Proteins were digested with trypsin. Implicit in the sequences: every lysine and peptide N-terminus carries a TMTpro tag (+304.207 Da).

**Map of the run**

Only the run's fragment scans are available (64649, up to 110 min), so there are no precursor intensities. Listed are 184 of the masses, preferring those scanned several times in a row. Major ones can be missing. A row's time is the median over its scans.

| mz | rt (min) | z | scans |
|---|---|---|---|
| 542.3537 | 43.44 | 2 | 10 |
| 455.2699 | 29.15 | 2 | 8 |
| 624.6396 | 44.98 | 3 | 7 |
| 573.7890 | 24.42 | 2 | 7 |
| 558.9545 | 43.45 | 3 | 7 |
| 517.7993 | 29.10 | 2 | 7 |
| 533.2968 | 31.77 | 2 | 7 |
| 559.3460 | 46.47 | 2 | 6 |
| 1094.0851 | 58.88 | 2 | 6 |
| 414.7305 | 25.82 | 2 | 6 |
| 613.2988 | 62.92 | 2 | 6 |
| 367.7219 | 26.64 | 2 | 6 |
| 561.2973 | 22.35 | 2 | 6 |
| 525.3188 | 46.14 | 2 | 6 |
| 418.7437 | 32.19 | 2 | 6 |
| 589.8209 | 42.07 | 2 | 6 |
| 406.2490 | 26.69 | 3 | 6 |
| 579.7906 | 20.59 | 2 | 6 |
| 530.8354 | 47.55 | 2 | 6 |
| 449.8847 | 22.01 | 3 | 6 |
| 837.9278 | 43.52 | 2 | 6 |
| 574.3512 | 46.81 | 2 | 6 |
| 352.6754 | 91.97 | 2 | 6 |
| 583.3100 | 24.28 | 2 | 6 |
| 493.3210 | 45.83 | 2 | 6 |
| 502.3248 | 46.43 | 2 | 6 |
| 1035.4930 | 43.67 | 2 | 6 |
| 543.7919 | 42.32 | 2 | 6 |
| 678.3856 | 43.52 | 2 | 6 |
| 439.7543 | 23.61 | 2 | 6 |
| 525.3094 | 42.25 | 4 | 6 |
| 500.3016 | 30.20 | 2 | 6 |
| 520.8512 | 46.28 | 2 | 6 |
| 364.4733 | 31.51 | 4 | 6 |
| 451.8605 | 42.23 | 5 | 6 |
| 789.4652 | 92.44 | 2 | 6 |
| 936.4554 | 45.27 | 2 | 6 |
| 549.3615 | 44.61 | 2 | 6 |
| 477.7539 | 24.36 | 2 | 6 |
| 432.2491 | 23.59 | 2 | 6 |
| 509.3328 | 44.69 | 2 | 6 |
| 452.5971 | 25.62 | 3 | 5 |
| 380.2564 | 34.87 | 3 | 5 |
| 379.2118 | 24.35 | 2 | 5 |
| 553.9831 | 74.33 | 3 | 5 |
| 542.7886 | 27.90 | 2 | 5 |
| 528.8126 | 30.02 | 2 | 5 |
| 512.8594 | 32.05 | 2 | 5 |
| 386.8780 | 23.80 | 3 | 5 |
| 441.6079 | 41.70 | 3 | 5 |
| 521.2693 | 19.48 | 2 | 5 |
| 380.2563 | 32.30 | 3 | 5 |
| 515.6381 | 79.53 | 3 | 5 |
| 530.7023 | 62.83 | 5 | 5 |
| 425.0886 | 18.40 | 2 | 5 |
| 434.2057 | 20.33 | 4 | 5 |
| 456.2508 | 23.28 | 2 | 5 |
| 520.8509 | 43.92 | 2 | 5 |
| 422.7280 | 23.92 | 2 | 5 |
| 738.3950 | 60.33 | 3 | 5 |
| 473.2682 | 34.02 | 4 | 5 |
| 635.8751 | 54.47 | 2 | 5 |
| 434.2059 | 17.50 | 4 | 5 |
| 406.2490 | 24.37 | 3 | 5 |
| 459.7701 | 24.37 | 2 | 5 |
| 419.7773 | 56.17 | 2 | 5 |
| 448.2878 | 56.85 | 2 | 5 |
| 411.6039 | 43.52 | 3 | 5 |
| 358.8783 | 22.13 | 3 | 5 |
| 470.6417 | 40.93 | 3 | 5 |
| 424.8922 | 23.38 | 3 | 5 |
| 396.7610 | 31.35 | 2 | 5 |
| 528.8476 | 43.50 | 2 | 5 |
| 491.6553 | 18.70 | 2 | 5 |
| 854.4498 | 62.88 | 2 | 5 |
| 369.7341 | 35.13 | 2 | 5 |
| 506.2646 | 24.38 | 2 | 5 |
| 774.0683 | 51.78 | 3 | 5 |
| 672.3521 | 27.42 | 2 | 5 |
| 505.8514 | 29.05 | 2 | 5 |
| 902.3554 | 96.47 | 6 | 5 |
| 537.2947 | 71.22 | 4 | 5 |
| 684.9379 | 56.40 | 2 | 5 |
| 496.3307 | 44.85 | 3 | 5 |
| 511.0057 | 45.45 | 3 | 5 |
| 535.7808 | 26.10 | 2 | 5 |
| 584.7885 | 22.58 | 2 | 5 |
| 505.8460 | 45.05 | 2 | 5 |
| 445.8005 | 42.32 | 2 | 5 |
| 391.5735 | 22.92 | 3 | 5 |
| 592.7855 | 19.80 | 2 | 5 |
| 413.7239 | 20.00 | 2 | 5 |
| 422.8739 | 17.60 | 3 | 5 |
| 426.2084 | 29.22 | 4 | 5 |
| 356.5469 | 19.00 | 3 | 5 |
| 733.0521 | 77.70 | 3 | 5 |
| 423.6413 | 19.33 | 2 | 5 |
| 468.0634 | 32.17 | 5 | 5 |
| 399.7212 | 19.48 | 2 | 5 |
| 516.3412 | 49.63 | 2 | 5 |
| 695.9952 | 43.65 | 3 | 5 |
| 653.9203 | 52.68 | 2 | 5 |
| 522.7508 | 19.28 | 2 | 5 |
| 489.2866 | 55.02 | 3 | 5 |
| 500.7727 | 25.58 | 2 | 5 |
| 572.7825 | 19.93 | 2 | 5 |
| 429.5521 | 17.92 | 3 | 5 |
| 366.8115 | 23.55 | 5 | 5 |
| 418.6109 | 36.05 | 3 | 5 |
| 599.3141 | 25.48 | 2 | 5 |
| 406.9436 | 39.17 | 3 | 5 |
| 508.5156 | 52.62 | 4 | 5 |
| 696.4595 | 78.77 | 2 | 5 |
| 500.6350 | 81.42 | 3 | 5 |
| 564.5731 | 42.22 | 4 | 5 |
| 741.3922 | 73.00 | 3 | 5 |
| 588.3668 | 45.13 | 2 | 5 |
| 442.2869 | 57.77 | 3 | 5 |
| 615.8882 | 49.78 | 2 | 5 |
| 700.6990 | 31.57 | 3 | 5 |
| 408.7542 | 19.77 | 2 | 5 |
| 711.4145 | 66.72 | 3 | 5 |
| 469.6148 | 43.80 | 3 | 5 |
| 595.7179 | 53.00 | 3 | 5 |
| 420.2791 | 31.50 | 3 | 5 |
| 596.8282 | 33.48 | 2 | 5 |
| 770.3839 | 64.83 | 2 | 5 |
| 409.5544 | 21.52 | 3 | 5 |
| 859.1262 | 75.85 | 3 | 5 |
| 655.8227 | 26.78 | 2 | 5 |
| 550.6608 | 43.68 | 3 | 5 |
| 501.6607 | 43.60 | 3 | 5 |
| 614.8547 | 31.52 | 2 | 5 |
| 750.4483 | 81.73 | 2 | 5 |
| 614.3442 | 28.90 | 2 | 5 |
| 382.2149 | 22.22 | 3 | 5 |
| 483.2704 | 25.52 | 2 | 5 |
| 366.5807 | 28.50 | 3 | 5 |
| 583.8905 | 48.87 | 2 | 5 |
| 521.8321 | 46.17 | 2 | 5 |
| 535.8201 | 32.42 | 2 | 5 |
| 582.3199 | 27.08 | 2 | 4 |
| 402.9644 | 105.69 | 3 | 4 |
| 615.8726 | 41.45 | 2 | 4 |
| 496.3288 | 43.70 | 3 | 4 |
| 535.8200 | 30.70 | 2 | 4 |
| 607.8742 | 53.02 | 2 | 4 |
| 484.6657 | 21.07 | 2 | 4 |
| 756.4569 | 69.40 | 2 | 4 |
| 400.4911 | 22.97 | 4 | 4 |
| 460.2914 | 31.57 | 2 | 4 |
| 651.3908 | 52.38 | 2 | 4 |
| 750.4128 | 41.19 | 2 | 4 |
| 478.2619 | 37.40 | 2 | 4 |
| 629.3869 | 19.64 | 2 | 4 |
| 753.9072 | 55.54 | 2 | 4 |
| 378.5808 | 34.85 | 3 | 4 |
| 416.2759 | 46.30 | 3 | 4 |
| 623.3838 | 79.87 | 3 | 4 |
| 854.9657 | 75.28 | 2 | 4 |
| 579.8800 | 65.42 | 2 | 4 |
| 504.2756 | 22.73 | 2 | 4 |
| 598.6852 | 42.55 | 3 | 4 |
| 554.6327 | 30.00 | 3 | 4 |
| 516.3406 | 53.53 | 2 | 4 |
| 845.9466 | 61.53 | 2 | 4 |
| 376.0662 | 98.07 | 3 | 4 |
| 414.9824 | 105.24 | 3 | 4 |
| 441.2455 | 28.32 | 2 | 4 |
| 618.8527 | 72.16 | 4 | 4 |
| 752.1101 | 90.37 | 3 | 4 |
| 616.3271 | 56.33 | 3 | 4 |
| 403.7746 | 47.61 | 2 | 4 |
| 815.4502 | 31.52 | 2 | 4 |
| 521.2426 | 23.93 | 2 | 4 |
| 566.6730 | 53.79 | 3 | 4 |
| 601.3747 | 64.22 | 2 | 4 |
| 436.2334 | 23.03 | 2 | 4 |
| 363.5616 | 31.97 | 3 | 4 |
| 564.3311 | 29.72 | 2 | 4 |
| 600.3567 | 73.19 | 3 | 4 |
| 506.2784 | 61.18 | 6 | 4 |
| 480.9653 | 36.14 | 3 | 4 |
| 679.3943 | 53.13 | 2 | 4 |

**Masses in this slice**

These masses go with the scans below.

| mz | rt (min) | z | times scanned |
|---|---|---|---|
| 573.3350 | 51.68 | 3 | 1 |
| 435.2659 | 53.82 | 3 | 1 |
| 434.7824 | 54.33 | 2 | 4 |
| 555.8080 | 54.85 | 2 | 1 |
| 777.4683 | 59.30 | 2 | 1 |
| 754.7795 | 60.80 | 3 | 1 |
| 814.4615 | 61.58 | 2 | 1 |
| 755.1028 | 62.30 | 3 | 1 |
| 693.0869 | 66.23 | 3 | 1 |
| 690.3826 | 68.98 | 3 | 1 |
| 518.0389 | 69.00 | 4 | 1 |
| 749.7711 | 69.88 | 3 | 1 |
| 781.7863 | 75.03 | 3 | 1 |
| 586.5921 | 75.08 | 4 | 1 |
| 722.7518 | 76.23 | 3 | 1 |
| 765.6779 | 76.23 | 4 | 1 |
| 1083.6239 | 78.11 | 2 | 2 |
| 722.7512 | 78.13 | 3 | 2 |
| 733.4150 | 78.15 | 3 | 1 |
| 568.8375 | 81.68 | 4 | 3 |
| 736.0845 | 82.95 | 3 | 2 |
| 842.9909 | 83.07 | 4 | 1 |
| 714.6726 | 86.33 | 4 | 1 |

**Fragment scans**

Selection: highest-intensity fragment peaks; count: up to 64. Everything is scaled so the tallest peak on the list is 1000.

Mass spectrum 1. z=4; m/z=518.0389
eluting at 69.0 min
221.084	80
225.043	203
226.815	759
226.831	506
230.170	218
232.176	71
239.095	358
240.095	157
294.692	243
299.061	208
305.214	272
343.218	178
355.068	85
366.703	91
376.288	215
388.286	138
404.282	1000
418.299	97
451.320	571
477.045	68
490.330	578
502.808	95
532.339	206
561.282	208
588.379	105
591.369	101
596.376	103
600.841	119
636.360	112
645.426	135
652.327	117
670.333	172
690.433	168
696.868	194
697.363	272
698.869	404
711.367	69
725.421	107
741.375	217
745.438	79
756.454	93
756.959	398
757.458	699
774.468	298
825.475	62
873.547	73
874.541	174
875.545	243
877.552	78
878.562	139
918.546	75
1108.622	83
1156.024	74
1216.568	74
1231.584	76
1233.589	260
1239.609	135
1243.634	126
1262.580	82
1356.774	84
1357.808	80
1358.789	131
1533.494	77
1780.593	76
Ion assignments: {"451.320": "y1", "305.214": "whole tag", "294.692": "y2^2", "741.375": "b4", "343.218": "y3^2", "670.333": "b3", "652.327": "b3-H2O", "588.379": "y2"}
Suggested sequence: DYSAITMAINPHK (good)

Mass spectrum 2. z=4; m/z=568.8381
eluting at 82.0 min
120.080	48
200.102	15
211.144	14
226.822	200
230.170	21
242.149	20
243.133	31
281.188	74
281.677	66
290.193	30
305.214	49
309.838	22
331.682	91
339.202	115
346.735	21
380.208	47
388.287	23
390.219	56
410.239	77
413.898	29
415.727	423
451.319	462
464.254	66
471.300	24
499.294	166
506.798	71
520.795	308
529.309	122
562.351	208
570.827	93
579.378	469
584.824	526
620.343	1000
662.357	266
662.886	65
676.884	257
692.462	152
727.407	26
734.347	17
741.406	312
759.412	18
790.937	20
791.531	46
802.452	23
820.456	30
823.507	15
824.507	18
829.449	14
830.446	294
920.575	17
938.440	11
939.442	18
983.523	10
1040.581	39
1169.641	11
Ion assignments: {"620.343": "b9^2", "584.824": "b8^2", "579.378": "y2", "451.319": "y1", "415.727": "b5^2", "741.406": "b11^2", "520.795": "b7^2", "830.446": "b5", "662.357": "b3", "676.884": "b10^2", "562.351": "y2-NH3", "499.294": "b2", "692.462": "y3", "339.202": "int. PLQ", "331.682": "b3^2", "410.239": "int. APLQ", "281.677": "y2-NH3^2", "464.254": "b6^2", "305.214": "whole tag", "380.208": "b4^2", "791.531": "y4", "1040.581": "b7", "243.133": "int. LE", "290.193": "y2^2", "471.300": "a2", "802.452": "a5", "346.735": "y3^2", "242.149": "int. LQ", "790.937": "b12^2", "759.412": "b4", "920.575": "y5", "200.102": "int. QA", "211.144": "int. PL"}
Suggested sequence: GHYPAPLQALEVIQK (firm)

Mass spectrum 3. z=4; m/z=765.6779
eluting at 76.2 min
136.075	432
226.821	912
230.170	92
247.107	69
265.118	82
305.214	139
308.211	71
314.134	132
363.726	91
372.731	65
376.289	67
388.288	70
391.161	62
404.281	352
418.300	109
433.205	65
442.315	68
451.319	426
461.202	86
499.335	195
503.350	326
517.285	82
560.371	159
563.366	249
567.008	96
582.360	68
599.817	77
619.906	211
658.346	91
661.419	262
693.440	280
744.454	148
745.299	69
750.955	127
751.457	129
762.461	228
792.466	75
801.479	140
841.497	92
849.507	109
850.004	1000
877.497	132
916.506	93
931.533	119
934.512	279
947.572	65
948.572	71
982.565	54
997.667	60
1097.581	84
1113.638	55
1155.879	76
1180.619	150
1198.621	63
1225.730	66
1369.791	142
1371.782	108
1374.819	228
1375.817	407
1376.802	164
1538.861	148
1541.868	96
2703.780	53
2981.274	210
Ion assignments: {"850.004": "y9^2", "136.075": "immonium Y", "451.319": "y1", "404.281": "b1", "503.350": "b2", "693.440": "y6^2", "934.512": "b7", "661.419": "b4", "563.366": "y4^2", "762.461": "b5", "619.906": "y5^2", "499.335": "y3^2", "560.371": "b3", "1180.619": "b9-H2O", "744.454": "b5-H2O", "801.479": "y8^2", "305.214": "whole tag", "877.497": "b6", "314.134": "int. PTD", "751.457": "y7^2 13C", "750.955": "y7^2", "931.533": "y10^2", "567.008": "y9^3", "916.506": "b7-H2O", "841.497": "y9-NH3^2", "461.202": "int. PTDF", "1097.581": "b8", "265.118": "int. YT", "792.466": "y8-H2O^2", "247.107": "int. YT-H2O", "442.315": "y2^2", "376.289": "a1", "1198.621": "b9", "997.667": "y3"}
Suggested sequence: VVGTTN[Deamidated]GYTYPTDFLQNKK (firm)

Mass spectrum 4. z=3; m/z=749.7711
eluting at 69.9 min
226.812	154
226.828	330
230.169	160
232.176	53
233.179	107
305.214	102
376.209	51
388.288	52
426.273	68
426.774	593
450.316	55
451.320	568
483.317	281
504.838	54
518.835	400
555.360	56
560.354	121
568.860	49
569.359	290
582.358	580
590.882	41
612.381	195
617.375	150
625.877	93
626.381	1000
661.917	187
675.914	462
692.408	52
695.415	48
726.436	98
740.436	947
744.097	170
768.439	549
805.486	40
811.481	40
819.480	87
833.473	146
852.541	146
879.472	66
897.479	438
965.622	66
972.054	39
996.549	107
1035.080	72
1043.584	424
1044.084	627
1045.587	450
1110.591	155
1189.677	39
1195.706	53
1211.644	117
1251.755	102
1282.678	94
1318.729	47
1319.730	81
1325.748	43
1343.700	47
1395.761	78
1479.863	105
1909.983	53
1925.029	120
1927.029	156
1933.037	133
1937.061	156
Ion assignments: {"626.381": "b6^2", "740.436": "b8^2", "426.774": "b2^2", "582.358": "y2", "451.320": "y1", "768.439": "y3", "675.914": "b7^2", "897.479": "y4", "518.835": "b4^2", "569.359": "b5^2", "483.317": "b3^2", "744.097": "precursor-NH3^3", "1110.591": "y6", "617.375": "b6-H2O^2", "852.541": "b2", "833.473": "b9^2", "560.354": "b5-H2O^2", "1211.644": "y7", "996.549": "y5", "1479.863": "b8", "305.214": "whole tag", "1251.755": "b6", "1282.678": "y8", "1395.761": "y9", "879.472": "y4-H2O", "965.622": "b3", "376.209": "y3-NH3^2"}
Suggested sequence: KDIATNVEWMK (firm)

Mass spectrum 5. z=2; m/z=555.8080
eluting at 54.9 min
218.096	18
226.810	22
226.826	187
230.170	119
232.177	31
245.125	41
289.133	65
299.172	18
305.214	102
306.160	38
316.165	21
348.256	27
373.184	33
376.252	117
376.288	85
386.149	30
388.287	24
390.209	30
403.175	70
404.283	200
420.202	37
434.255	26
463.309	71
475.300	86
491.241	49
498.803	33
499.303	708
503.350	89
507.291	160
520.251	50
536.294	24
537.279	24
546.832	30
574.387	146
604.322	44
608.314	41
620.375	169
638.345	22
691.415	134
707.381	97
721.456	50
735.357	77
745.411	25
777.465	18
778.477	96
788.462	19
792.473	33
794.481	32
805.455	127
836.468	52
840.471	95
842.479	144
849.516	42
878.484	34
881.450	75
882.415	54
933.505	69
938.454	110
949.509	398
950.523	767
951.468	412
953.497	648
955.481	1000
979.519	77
Ion assignments: {"620.375": "b3", "507.291": "b2", "691.415": "b4", "805.455": "b5", "376.252": "b1", "305.214": "whole tag", "735.357": "y6", "403.175": "y3-NH3", "289.133": "y2-NH3", "491.241": "y4", "604.322": "y5", "306.160": "y2", "420.202": "y3", "348.256": "a1", "777.465": "a5"}
Suggested sequence: AMLANMR (good)
Probable co-eluting peptide: VVAFGASR [z=2] - y4 390.209, b2 503.350, y5 537.279, b3 574.387, y6 608.314, y7 707.381, b4 721.456, b5 778.477, b6 849.516

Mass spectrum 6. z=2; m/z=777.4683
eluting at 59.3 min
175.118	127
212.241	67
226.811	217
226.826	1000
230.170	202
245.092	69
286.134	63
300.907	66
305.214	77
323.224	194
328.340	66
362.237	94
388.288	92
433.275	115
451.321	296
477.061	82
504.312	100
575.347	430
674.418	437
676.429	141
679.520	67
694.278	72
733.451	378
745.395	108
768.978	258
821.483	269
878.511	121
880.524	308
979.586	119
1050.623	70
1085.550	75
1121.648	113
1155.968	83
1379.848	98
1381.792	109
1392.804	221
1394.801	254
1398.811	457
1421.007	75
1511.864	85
Ion assignments: {"674.418": "b5", "575.347": "b4", "733.451": "y4", "880.524": "y5", "451.321": "y1", "821.483": "b6", "676.429": "y3", "878.511": "b7", "979.586": "y6", "433.275": "b2", "504.312": "b3", "362.237": "b1", "305.214": "whole tag", "1050.623": "y7"}
Suggested sequence: GAAAVFGPQK (firm)

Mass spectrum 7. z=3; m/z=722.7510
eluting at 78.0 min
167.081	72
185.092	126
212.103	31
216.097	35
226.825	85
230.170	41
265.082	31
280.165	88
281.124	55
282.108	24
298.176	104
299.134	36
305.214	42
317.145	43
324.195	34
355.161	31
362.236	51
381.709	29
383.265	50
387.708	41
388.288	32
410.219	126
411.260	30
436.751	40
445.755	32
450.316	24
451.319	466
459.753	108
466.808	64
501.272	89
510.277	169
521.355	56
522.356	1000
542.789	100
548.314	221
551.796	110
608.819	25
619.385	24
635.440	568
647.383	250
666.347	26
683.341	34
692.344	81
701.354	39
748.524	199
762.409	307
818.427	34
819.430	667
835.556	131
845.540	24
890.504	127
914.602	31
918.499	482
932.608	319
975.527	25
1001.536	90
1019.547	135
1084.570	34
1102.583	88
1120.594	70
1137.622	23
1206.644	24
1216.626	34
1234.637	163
Ion assignments: {"522.356": "y2", "819.430": "b5", "635.440": "y3", "918.499": "b6", "451.319": "y1", "932.608": "y6", "762.409": "b4", "647.383": "b3", "548.314": "b2", "748.524": "y4", "1234.637": "b9", "1019.547": "b7", "835.556": "y5", "890.504": "a6", "185.092": "int. PS", "298.176": "int. PSL", "1001.536": "b7-H2O", "1102.583": "b8-H2O", "280.165": "int. PSL-H2O", "167.081": "int. PS-H2O", "1120.594": "b8", "466.808": "y6^2", "281.124": "int. NPS-H2O", "362.236": "b1", "317.145": "int. TTN", "305.214": "whole tag", "299.134": "int. NPS", "216.097": "int. TN", "1216.626": "b9-H2O", "914.602": "y6-H2O", "212.103": "int. NP", "411.260": "int. PSLI", "619.385": "a3", "1206.644": "a9"}
Suggested sequence: GWVDGVTTNPSLIAK (firm)

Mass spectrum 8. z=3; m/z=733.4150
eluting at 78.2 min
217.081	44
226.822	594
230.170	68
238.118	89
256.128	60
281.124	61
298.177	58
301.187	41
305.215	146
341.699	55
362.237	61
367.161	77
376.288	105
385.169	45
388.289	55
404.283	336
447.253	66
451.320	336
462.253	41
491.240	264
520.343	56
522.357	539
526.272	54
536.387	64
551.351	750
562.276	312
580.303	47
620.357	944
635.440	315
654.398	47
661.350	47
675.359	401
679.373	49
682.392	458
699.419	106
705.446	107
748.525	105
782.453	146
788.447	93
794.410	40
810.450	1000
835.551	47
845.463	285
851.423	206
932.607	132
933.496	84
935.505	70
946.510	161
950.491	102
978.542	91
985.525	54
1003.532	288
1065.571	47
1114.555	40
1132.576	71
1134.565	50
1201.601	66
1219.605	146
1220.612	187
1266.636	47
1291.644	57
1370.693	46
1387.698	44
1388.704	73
Against scan 7, the neutral mass is about 31.99 Da heavier. Shared peaks include scan 7's b1, y1, y2, y3, y4, y5 and y6. Shifted by that mass: scan 7's b2 to 580.303, b3 to 679.373, b4 to 794.410, b5 to 851.423, b6 to 950.491.
Ion assignments: {"522.357": "y2", "451.320": "y1", "635.440": "y3", "851.423": "b5", "305.215": "whole tag", "932.607": "y6", "748.525": "y4", "950.491": "b6", "362.237": "b1", "1134.565": "b8-H2O", "679.373": "b3", "835.551": "y5", "580.303": "b2", "1266.636": "b9", "794.410": "b4"}
Suggested sequence: GW[Dioxidation]VDGVTTNPSLIAK (good)

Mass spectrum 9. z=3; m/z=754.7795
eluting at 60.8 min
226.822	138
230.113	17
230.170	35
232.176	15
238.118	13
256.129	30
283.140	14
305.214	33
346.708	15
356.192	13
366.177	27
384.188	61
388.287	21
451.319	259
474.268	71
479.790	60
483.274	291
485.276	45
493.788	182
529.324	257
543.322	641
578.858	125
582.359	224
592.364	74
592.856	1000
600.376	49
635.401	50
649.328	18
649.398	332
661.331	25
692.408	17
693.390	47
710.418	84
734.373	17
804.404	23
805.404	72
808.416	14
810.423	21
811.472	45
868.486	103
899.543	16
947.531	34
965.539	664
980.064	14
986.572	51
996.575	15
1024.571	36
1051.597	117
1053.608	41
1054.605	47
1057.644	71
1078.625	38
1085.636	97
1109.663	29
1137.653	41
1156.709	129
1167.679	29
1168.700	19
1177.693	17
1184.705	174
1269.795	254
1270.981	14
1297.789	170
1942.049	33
Ion assignments: {"592.856": "b9^2", "965.539": "y6", "543.322": "b8^2", "649.398": "b10^2", "483.274": "y6^2", "451.319": "y1", "1269.795": "a10", "582.359": "y2", "493.788": "b7^2", "1184.705": "b9", "1297.789": "b10", "1156.709": "a9", "868.486": "y5", "1085.636": "b8", "710.418": "y3", "1057.644": "a8", "474.268": "y6-H2O^2", "384.188": "int. PGTQ", "986.572": "b7", "600.376": "b3-NH3", "693.390": "y3-NH3", "811.472": "y4", "485.276": "b7-NH3^2", "1078.625": "y7", "947.531": "y6-H2O", "305.214": "whole tag", "256.129": "int. PGT", "1167.679": "b9-NH3", "1177.693": "y8", "230.113": "int. TQ", "692.408": "y3-H2O", "899.543": "b6", "283.140": "int. PAN", "238.118": "int. PGT-H2O"}
Suggested sequence: GRVPANSVVIPGTQMK (firm)

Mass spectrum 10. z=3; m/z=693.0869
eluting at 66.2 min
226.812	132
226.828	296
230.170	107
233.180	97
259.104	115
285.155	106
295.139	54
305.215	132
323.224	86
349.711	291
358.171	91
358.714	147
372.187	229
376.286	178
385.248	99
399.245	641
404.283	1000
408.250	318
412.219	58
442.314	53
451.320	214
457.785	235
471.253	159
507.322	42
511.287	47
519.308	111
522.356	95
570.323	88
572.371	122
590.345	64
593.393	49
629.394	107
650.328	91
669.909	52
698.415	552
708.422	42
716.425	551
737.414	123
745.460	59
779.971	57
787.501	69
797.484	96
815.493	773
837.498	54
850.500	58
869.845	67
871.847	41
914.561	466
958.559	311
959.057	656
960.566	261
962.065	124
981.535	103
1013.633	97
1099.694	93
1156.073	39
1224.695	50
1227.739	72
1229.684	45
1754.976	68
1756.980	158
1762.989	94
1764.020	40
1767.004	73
Ion assignments: {"404.283": "b1", "451.320": "y1", "376.286": "a1", "305.215": "whole tag", "737.414": "b4", "519.308": "b2", "1099.694": "y4", "590.345": "b3", "850.500": "b5", "779.971": "y8^2", "442.314": "y2^2"}
Suggested sequence: VDAFIQSEKK (firm)

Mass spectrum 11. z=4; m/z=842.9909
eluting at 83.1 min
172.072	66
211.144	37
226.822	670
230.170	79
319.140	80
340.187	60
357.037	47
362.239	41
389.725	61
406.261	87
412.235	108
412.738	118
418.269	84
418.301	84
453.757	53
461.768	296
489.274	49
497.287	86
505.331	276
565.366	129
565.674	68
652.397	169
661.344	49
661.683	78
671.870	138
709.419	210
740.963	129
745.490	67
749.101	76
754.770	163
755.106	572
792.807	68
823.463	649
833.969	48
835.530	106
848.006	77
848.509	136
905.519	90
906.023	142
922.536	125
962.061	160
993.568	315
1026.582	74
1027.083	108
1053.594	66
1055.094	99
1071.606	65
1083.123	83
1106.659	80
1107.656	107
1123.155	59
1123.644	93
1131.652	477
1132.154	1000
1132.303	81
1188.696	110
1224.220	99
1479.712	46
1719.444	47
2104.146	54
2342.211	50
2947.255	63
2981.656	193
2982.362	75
Ion assignments: {"1132.154": "y14^2 13C", "823.463": "b5", "755.106": "y14^3 13C", "1131.652": "y14^2", "993.568": "b7", "505.331": "b2", "709.419": "b4", "652.397": "b3", "754.770": "y14^3", "962.061": "y11^2", "906.023": "y10^2 13C", "848.509": "y9^2 13C", "922.536": "b6", "1027.083": "y12^2 13C", "1107.656": "b8 13C", "835.530": "y4", "905.519": "y10^2", "406.261": "b1", "418.269": "y4^2", "1083.123": "y13^2", "1106.659": "b8", "319.140": "int. FGN", "848.006": "y9^2", "1026.582": "y12^2", "565.674": "y9^3", "340.187": "int. PLE"}
Suggested sequence: TVFGNVALPLELDNTPKDEVKR with an M+1 precursor (firm)

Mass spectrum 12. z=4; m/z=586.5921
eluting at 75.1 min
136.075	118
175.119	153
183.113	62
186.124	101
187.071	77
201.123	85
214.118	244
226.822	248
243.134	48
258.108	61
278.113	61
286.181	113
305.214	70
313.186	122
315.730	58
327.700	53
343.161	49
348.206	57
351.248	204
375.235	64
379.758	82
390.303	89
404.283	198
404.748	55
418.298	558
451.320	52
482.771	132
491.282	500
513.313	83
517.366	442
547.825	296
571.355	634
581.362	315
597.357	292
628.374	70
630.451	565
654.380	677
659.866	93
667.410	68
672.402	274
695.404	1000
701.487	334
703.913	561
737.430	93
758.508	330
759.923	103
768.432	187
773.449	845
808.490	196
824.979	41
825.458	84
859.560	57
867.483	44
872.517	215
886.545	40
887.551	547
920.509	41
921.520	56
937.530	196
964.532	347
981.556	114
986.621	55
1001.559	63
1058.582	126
Ion assignments: {"695.404": "b3", "654.380": "y11^2", "703.913": "y12^2", "418.298": "b1", "491.282": "y8^2", "581.362": "b2", "547.825": "y9^2", "597.357": "y10^2", "214.118": "int. VN", "937.530": "b5", "808.490": "b4", "768.432": "y13^2", "175.119": "y1", "482.771": "y8-NH3^2", "313.186": "int. VNV", "136.075": "immonium Y", "981.556": "y8", "759.923": "y13-NH3^2", "186.124": "int. VN-CO", "390.303": "a1", "513.313": "y4", "305.214": "whole tag", "667.410": "a3", "278.113": "int. YN", "343.161": "int. EVN", "243.134": "int. LE", "867.483": "y7-NH3", "920.509": "b5-NH3", "824.979": "y14^2"}
Suggested sequence: IYNLEVNVIPTNRPIQR (firm)

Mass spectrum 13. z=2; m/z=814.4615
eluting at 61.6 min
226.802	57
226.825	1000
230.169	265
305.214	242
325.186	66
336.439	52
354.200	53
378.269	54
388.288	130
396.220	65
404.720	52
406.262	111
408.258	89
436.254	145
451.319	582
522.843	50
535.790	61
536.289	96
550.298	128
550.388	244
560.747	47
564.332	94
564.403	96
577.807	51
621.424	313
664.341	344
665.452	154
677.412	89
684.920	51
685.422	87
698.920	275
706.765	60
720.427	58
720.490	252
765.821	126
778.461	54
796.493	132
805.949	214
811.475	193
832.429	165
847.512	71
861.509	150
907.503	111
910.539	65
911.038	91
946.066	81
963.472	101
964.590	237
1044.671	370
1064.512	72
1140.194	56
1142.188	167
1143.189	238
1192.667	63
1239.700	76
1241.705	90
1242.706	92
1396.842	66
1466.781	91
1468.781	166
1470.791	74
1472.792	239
Ion assignments: {"451.319": "y1", "664.341": "b3", "305.214": "whole tag", "964.590": "y6", "805.949": "precursor-NH3^2", "832.429": "b5", "665.452": "y3", "436.254": "b1", "796.493": "y4", "550.298": "b2", "963.472": "b6", "564.403": "y2", "408.258": "a1", "1064.512": "b7", "1192.667": "y8"}
Suggested sequence: MNNPAMTIK (firm)
Probable co-eluting peptide: TGTLTEGKPQVVAVK [z=3] - y2 550.388, b3 564.332, y3 621.424, b4 677.412, y4 720.490, b5 778.461, b6 907.503, y7 1044.671

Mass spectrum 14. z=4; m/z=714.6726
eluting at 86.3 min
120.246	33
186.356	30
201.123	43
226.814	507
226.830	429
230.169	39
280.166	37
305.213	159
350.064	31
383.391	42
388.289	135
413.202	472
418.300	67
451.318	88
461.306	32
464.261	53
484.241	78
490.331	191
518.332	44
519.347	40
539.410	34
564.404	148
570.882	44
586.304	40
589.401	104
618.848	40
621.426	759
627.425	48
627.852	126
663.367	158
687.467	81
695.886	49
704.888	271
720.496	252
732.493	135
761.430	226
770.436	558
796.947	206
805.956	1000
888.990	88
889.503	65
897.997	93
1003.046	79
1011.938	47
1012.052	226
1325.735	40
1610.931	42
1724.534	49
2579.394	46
Ion assignments: {"805.956": "b9^2", "621.426": "y3", "770.436": "b8^2", "413.202": "int. PSLD", "704.888": "b7-H2O^2", "720.496": "y4", "1012.052": "b13^2", "761.430": "b8-H2O^2", "796.947": "b9-H2O^2", "490.331": "int. GK", "305.213": "whole tag", "663.367": "b6^2", "564.404": "y2", "627.852": "b5^2", "589.401": "int. VGK", "897.997": "b11^2", "888.990": "b11-H2O^2", "1003.046": "b13-H2O^2", "201.123": "int. SL", "618.848": "b5-H2O^2", "1325.735": "b6"}
Suggested sequence: W[Oxidation]KEGEATLAPSLDLVGKI (fair)

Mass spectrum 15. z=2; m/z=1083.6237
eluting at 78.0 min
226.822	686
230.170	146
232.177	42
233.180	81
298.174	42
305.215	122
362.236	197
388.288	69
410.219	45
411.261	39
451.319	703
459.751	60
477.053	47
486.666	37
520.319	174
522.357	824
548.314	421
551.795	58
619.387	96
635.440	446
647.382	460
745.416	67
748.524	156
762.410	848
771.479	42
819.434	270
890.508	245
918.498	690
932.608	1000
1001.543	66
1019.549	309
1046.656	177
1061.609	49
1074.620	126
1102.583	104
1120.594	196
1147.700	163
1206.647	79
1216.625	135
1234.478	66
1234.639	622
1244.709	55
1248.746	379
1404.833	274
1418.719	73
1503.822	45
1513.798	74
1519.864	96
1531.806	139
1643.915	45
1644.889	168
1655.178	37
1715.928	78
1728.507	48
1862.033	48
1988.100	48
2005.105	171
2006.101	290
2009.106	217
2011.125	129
The same neutral mass as scan 7, at another charge and at about the same time. Recurring here: that scan's b7, b8, b9, y1, y2, y3, y4 and y6.
Ion assignments: {"932.608": "y6", "762.410": "b4", "522.357": "y2", "451.319": "y1", "918.498": "b6", "1234.639": "b9", "647.382": "b3", "635.440": "y3", "548.314": "b2", "1248.746": "y9", "1019.549": "b7", "1404.833": "y11", "819.434": "b5", "890.508": "a6", "362.236": "b1", "1120.594": "b8", "1046.656": "y7", "520.319": "a2", "1644.889": "b13", "1147.700": "y8", "748.524": "y4", "1531.806": "b12", "1216.625": "b9-H2O", "1074.620": "precursor-H2O^2", "305.215": "whole tag", "1102.583": "b8-H2O", "1519.864": "y12", "619.387": "a3", "1206.647": "a9", "1715.928": "b14", "1513.798": "b12-H2O", "1418.719": "b11", "1001.543": "b7-H2O", "298.174": "int. PSL", "411.261": "int. PSLI"}
Suggested sequence: GWVDGVTTNPSLIAK (firm)

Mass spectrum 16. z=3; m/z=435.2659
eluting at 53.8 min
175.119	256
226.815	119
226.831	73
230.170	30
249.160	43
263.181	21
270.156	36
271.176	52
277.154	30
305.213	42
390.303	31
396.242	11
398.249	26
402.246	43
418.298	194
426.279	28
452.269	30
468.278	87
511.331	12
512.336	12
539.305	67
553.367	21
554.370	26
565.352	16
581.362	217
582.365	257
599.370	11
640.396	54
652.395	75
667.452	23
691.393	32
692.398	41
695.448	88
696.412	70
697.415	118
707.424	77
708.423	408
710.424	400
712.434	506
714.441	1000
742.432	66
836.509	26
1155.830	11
Ion assignments: {"175.119": "y1", "581.362": "b2", "468.278": "b1", "652.395": "b3", "539.305": "y4", "271.176": "y2-NH3", "402.246": "y3", "305.213": "whole tag", "270.156": "y4^2", "836.509": "y7", "553.367": "a2"}
Suggested sequence: YIALHNIR (firm)

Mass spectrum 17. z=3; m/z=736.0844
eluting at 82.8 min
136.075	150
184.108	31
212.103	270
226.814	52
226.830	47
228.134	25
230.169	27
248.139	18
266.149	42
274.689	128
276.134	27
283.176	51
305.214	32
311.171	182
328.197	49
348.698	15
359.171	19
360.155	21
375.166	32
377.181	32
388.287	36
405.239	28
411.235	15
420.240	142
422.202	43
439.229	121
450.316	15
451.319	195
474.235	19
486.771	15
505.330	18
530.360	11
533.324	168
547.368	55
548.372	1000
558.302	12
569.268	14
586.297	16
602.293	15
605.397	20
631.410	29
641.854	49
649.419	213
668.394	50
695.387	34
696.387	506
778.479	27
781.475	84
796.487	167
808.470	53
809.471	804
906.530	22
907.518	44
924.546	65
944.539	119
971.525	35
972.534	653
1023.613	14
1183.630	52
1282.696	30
Ion assignments: {"548.372": "y2", "809.471": "b4", "972.534": "b5", "696.387": "b3", "212.103": "int. PN", "649.419": "y3", "451.319": "y1", "311.171": "int. PNV", "533.324": "b2", "796.487": "y4", "136.075": "immonium Y", "420.240": "b1", "274.689": "y2^2", "439.229": "int. PNVQ", "944.539": "a5", "781.475": "a4", "924.546": "y5", "1183.630": "b7", "668.394": "a3", "907.518": "y5-NH3", "375.166": "int. YPN", "377.181": "int. QFT", "305.214": "whole tag", "184.108": "int. PN-CO", "1282.696": "b8", "631.410": "y3-H2O", "276.134": "int. QF", "778.479": "y4-H2O", "228.134": "int. VQ", "906.530": "y5-H2O", "359.171": "int. QFT-H2O", "474.235": "int. YPNV", "248.139": "int. QF-CO", "505.330": "a2", "586.297": "int. PNVQF", "1023.613": "y6", "530.360": "y2-H2O"}
Suggested sequence: DIYLYPNVQFTPK (firm)

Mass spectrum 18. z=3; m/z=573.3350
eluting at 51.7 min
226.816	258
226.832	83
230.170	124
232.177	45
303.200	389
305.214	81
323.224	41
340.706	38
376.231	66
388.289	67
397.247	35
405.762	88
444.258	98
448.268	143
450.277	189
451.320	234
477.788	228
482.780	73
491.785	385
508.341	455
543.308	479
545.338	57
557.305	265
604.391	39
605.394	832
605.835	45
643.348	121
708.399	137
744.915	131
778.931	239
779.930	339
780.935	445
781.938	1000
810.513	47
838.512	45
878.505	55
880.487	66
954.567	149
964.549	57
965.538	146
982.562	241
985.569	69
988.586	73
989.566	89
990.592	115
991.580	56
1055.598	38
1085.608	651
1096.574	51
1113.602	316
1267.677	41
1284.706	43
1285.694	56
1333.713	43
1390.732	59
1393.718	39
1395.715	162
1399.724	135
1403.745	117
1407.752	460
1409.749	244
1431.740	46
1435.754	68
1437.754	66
Ion assignments: {"605.394": "y3", "1085.608": "a7", "508.341": "y2", "303.200": "y3^2", "491.785": "b6^2", "1113.602": "b7", "557.305": "b7^2", "982.562": "b6", "451.320": "y1", "954.567": "a6", "965.538": "b6-NH3", "448.268": "b5^2", "708.399": "b3-NH3", "305.214": "whole tag", "482.780": "b6-H2O^2", "880.487": "y6", "545.338": "b2-NH3", "964.549": "b6-H2O", "878.505": "b5-NH3", "1096.574": "b7-NH3", "810.513": "a4", "605.835": "b8^2", "838.512": "b4", "1267.677": "b9"}
Suggested sequence: RTYIGSMPGK (firm)

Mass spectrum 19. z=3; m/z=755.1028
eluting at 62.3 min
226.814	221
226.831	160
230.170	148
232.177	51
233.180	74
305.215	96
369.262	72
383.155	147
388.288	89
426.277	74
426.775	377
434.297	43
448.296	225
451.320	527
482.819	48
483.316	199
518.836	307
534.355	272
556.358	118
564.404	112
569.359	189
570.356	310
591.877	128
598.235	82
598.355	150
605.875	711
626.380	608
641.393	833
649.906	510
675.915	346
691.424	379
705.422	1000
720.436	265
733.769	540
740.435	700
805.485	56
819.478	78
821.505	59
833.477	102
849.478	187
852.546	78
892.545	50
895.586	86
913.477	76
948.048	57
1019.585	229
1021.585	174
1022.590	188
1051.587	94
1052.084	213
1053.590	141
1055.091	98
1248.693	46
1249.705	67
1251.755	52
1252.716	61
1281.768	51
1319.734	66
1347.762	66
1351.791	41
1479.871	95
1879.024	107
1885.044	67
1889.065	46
Relative to scan 4, this peptide measures about 16.00 Da heavier. The peaks in common include that scan's b5^2, b6, b6^2, b7^2, b8, b8^2, b9^2 and y1. Moved by the same mass: that scan's y2 to 598.355, y4 to 913.477.
Ion assignments: {"740.435": "b8^2", "626.380": "b6^2", "733.769": "precursor-CH4SO^3", "451.320": "y1", "426.775": "b2^2", "675.915": "b7^2", "518.836": "b4^2", "534.355": "y2-CH4SO", "720.436": "y3-CH4SO", "483.316": "b3^2", "569.359": "b5^2", "849.478": "y4-CH4SO", "598.355": "y2", "833.477": "b9^2", "305.215": "whole tag", "1479.871": "b8", "852.546": "b2", "913.477": "y4", "369.262": "b1^2", "1347.762": "y9-CH4SO", "1251.755": "b6", "434.297": "y1-NH3"}
Suggested sequence: KDIATNVEWM[Oxidation]K (firm)

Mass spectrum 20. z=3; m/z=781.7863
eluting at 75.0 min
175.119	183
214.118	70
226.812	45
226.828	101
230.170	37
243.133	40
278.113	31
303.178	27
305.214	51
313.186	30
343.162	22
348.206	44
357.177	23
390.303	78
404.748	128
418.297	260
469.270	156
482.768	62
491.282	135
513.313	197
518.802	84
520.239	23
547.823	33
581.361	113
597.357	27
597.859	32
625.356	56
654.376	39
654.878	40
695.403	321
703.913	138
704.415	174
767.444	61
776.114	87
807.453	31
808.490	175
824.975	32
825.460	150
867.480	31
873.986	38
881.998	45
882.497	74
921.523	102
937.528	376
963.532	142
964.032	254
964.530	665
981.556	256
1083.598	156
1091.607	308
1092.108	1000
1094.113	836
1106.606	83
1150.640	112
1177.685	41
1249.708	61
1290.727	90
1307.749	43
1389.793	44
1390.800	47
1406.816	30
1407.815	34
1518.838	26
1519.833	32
Same neutral mass as scan 12, in a different charge state and at about the same time. Shared peaks include that scan's y4, y8, y8^2, y9^2, y10^2, y11^2, y12^2 and y14^2.
Ion assignments: {"964.530": "y8-NH3", "937.528": "b5", "695.403": "b3", "418.297": "b1", "981.556": "y8", "964.032": "y16^2 13C", "513.313": "y4", "175.119": "y1", "808.490": "b4", "704.415": "y12^2 13C", "963.532": "y16^2", "703.913": "y12^2", "491.282": "y8^2", "581.361": "b2", "1150.640": "b7", "1290.727": "y11-NH3", "776.114": "precursor-NH3^3", "390.303": "a1", "882.497": "y15^2 13C", "214.118": "int. VN", "482.768": "y8-NH3^2", "1249.708": "b8", "305.214": "whole tag", "1390.800": "y12-NH3 13C", "881.998": "y15^2", "1389.793": "y12-NH3", "1307.749": "y11", "654.878": "y11^2 13C", "243.133": "int. LE", "654.376": "y11^2", "1407.815": "y12 13C", "547.823": "y9^2", "1519.833": "y13-NH3 13C", "597.859": "y10^2 13C", "824.975": "y14^2", "278.113": "int. YN", "867.480": "y7-NH3", "313.186": "int. VNV", "1406.816": "y12", "303.178": "y2", "597.357": "y10^2", "1518.838": "y13-NH3", "520.239": "int. YNLE", "357.177": "int. NLE", "343.162": "int. EVN"}
Suggested sequence: IYNLEVNVIPTNRPIQR (firm)

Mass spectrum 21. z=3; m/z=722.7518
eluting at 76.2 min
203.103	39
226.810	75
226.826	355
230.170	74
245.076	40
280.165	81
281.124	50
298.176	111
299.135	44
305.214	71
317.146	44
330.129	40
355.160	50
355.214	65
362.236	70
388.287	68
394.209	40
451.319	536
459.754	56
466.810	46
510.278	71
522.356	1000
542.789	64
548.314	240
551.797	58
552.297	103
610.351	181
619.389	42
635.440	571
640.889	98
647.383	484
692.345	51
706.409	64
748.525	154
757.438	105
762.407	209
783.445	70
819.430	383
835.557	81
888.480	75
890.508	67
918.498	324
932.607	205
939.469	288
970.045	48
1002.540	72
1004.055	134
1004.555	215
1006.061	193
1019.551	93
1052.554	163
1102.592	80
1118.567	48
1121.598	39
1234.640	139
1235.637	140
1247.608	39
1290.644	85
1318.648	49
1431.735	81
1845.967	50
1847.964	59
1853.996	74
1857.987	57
Same neutral mass as scan 15, at another charge, but 2 min earlier. Shared peaks include that scan's b6, b7, b9, y1, y2, y3, y4 and y6.
Ion assignments: {"522.356": "y2", "635.440": "y3", "451.319": "y1", "647.383": "b3", "819.430": "b5", "918.498": "b6", "548.314": "b2", "762.407": "b4", "932.607": "y6", "748.525": "y4", "1235.637": "b9 13C", "1234.640": "b9", "298.176": "int. PSL", "1019.551": "b7", "280.165": "int. PSL-H2O", "835.557": "y5", "1102.592": "b8-H2O", "305.214": "whole tag", "362.236": "b1", "890.508": "a6", "281.124": "int. NPS-H2O", "466.810": "y6^2", "317.146": "int. TTN", "299.135": "int. NPS", "619.389": "a3", "203.103": "int. TT"}
Suggested sequence: GWVDGVTTNPSLIAK (firm)

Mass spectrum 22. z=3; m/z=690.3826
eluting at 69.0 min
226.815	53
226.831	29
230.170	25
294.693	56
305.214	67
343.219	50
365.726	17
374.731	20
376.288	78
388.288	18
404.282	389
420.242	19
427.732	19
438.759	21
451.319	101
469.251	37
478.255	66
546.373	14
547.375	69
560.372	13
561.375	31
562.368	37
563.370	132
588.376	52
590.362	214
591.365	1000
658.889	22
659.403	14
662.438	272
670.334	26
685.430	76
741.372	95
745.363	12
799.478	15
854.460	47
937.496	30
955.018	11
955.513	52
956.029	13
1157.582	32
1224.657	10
The same neutral mass as scan 1, at another charge and at about the same time. The peaks in common include that scan's b3, b4, y1, y2, y2^2 and y3^2.
Ion assignments: {"451.319": "y1", "741.372": "b4", "685.430": "y3", "305.214": "whole tag", "294.693": "y2^2", "955.513": "b6", "588.376": "y2", "343.219": "y3^2", "854.460": "b5", "1157.582": "b8", "937.496": "b6-H2O", "670.334": "b3", "420.242": "b1", "799.478": "y4"}
Suggested sequence: DYSAITMAINPHK (firm)

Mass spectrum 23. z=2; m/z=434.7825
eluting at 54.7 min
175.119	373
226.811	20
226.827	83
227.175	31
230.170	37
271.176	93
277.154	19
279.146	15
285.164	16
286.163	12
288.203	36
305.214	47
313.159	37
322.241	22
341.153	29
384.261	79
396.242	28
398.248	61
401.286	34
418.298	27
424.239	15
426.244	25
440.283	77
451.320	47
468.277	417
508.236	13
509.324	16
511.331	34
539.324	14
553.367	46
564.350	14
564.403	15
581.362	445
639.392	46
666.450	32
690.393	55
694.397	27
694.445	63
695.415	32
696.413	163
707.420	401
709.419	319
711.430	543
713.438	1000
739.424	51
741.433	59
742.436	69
Ion assignments: -
Suggested sequence: unidentified

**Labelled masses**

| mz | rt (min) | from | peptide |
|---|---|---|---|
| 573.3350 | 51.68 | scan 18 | RTYIGSMPGK |
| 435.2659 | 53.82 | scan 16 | YIALHNIR |
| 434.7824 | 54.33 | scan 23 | unknown |
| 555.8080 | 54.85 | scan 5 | AMLANMR |
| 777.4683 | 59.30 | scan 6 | GAAAVFGPQK |
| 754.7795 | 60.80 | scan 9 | GRVPANSVVIPGTQMK |
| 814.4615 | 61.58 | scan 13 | MNNPAMTIK |
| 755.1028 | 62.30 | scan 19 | KDIATNVEWM[Oxidation]K |
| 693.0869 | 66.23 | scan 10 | VDAFIQSEKK |
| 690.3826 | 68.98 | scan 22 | DYSAITMAINPHK |
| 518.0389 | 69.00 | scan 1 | DYSAITMAINPHK |
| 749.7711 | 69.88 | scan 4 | KDIATNVEWMK |
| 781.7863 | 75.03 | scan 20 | IYNLEVNVIPTNRPIQR |
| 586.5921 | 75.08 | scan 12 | IYNLEVNVIPTNRPIQR |
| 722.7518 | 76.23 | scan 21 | GWVDGVTTNPSLIAK |
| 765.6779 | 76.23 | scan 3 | VVGTTN[Deamidated]GYTYPTDFLQNKK |
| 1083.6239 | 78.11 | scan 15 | GWVDGVTTNPSLIAK |
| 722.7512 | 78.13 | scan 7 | GWVDGVTTNPSLIAK |
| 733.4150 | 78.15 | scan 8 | GW[Dioxidation]VDGVTTNPSLIAK |
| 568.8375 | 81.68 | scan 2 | GHYPAPLQALEVIQK |
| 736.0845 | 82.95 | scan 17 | DIYLYPNVQFTPK |
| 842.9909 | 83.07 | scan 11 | TVFGNVALPLELDNTPKDEVKR with an M+1 precursor |
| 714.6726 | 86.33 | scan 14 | W[Oxidation]KEGEATLAPSLDLVGKI (uncertain) |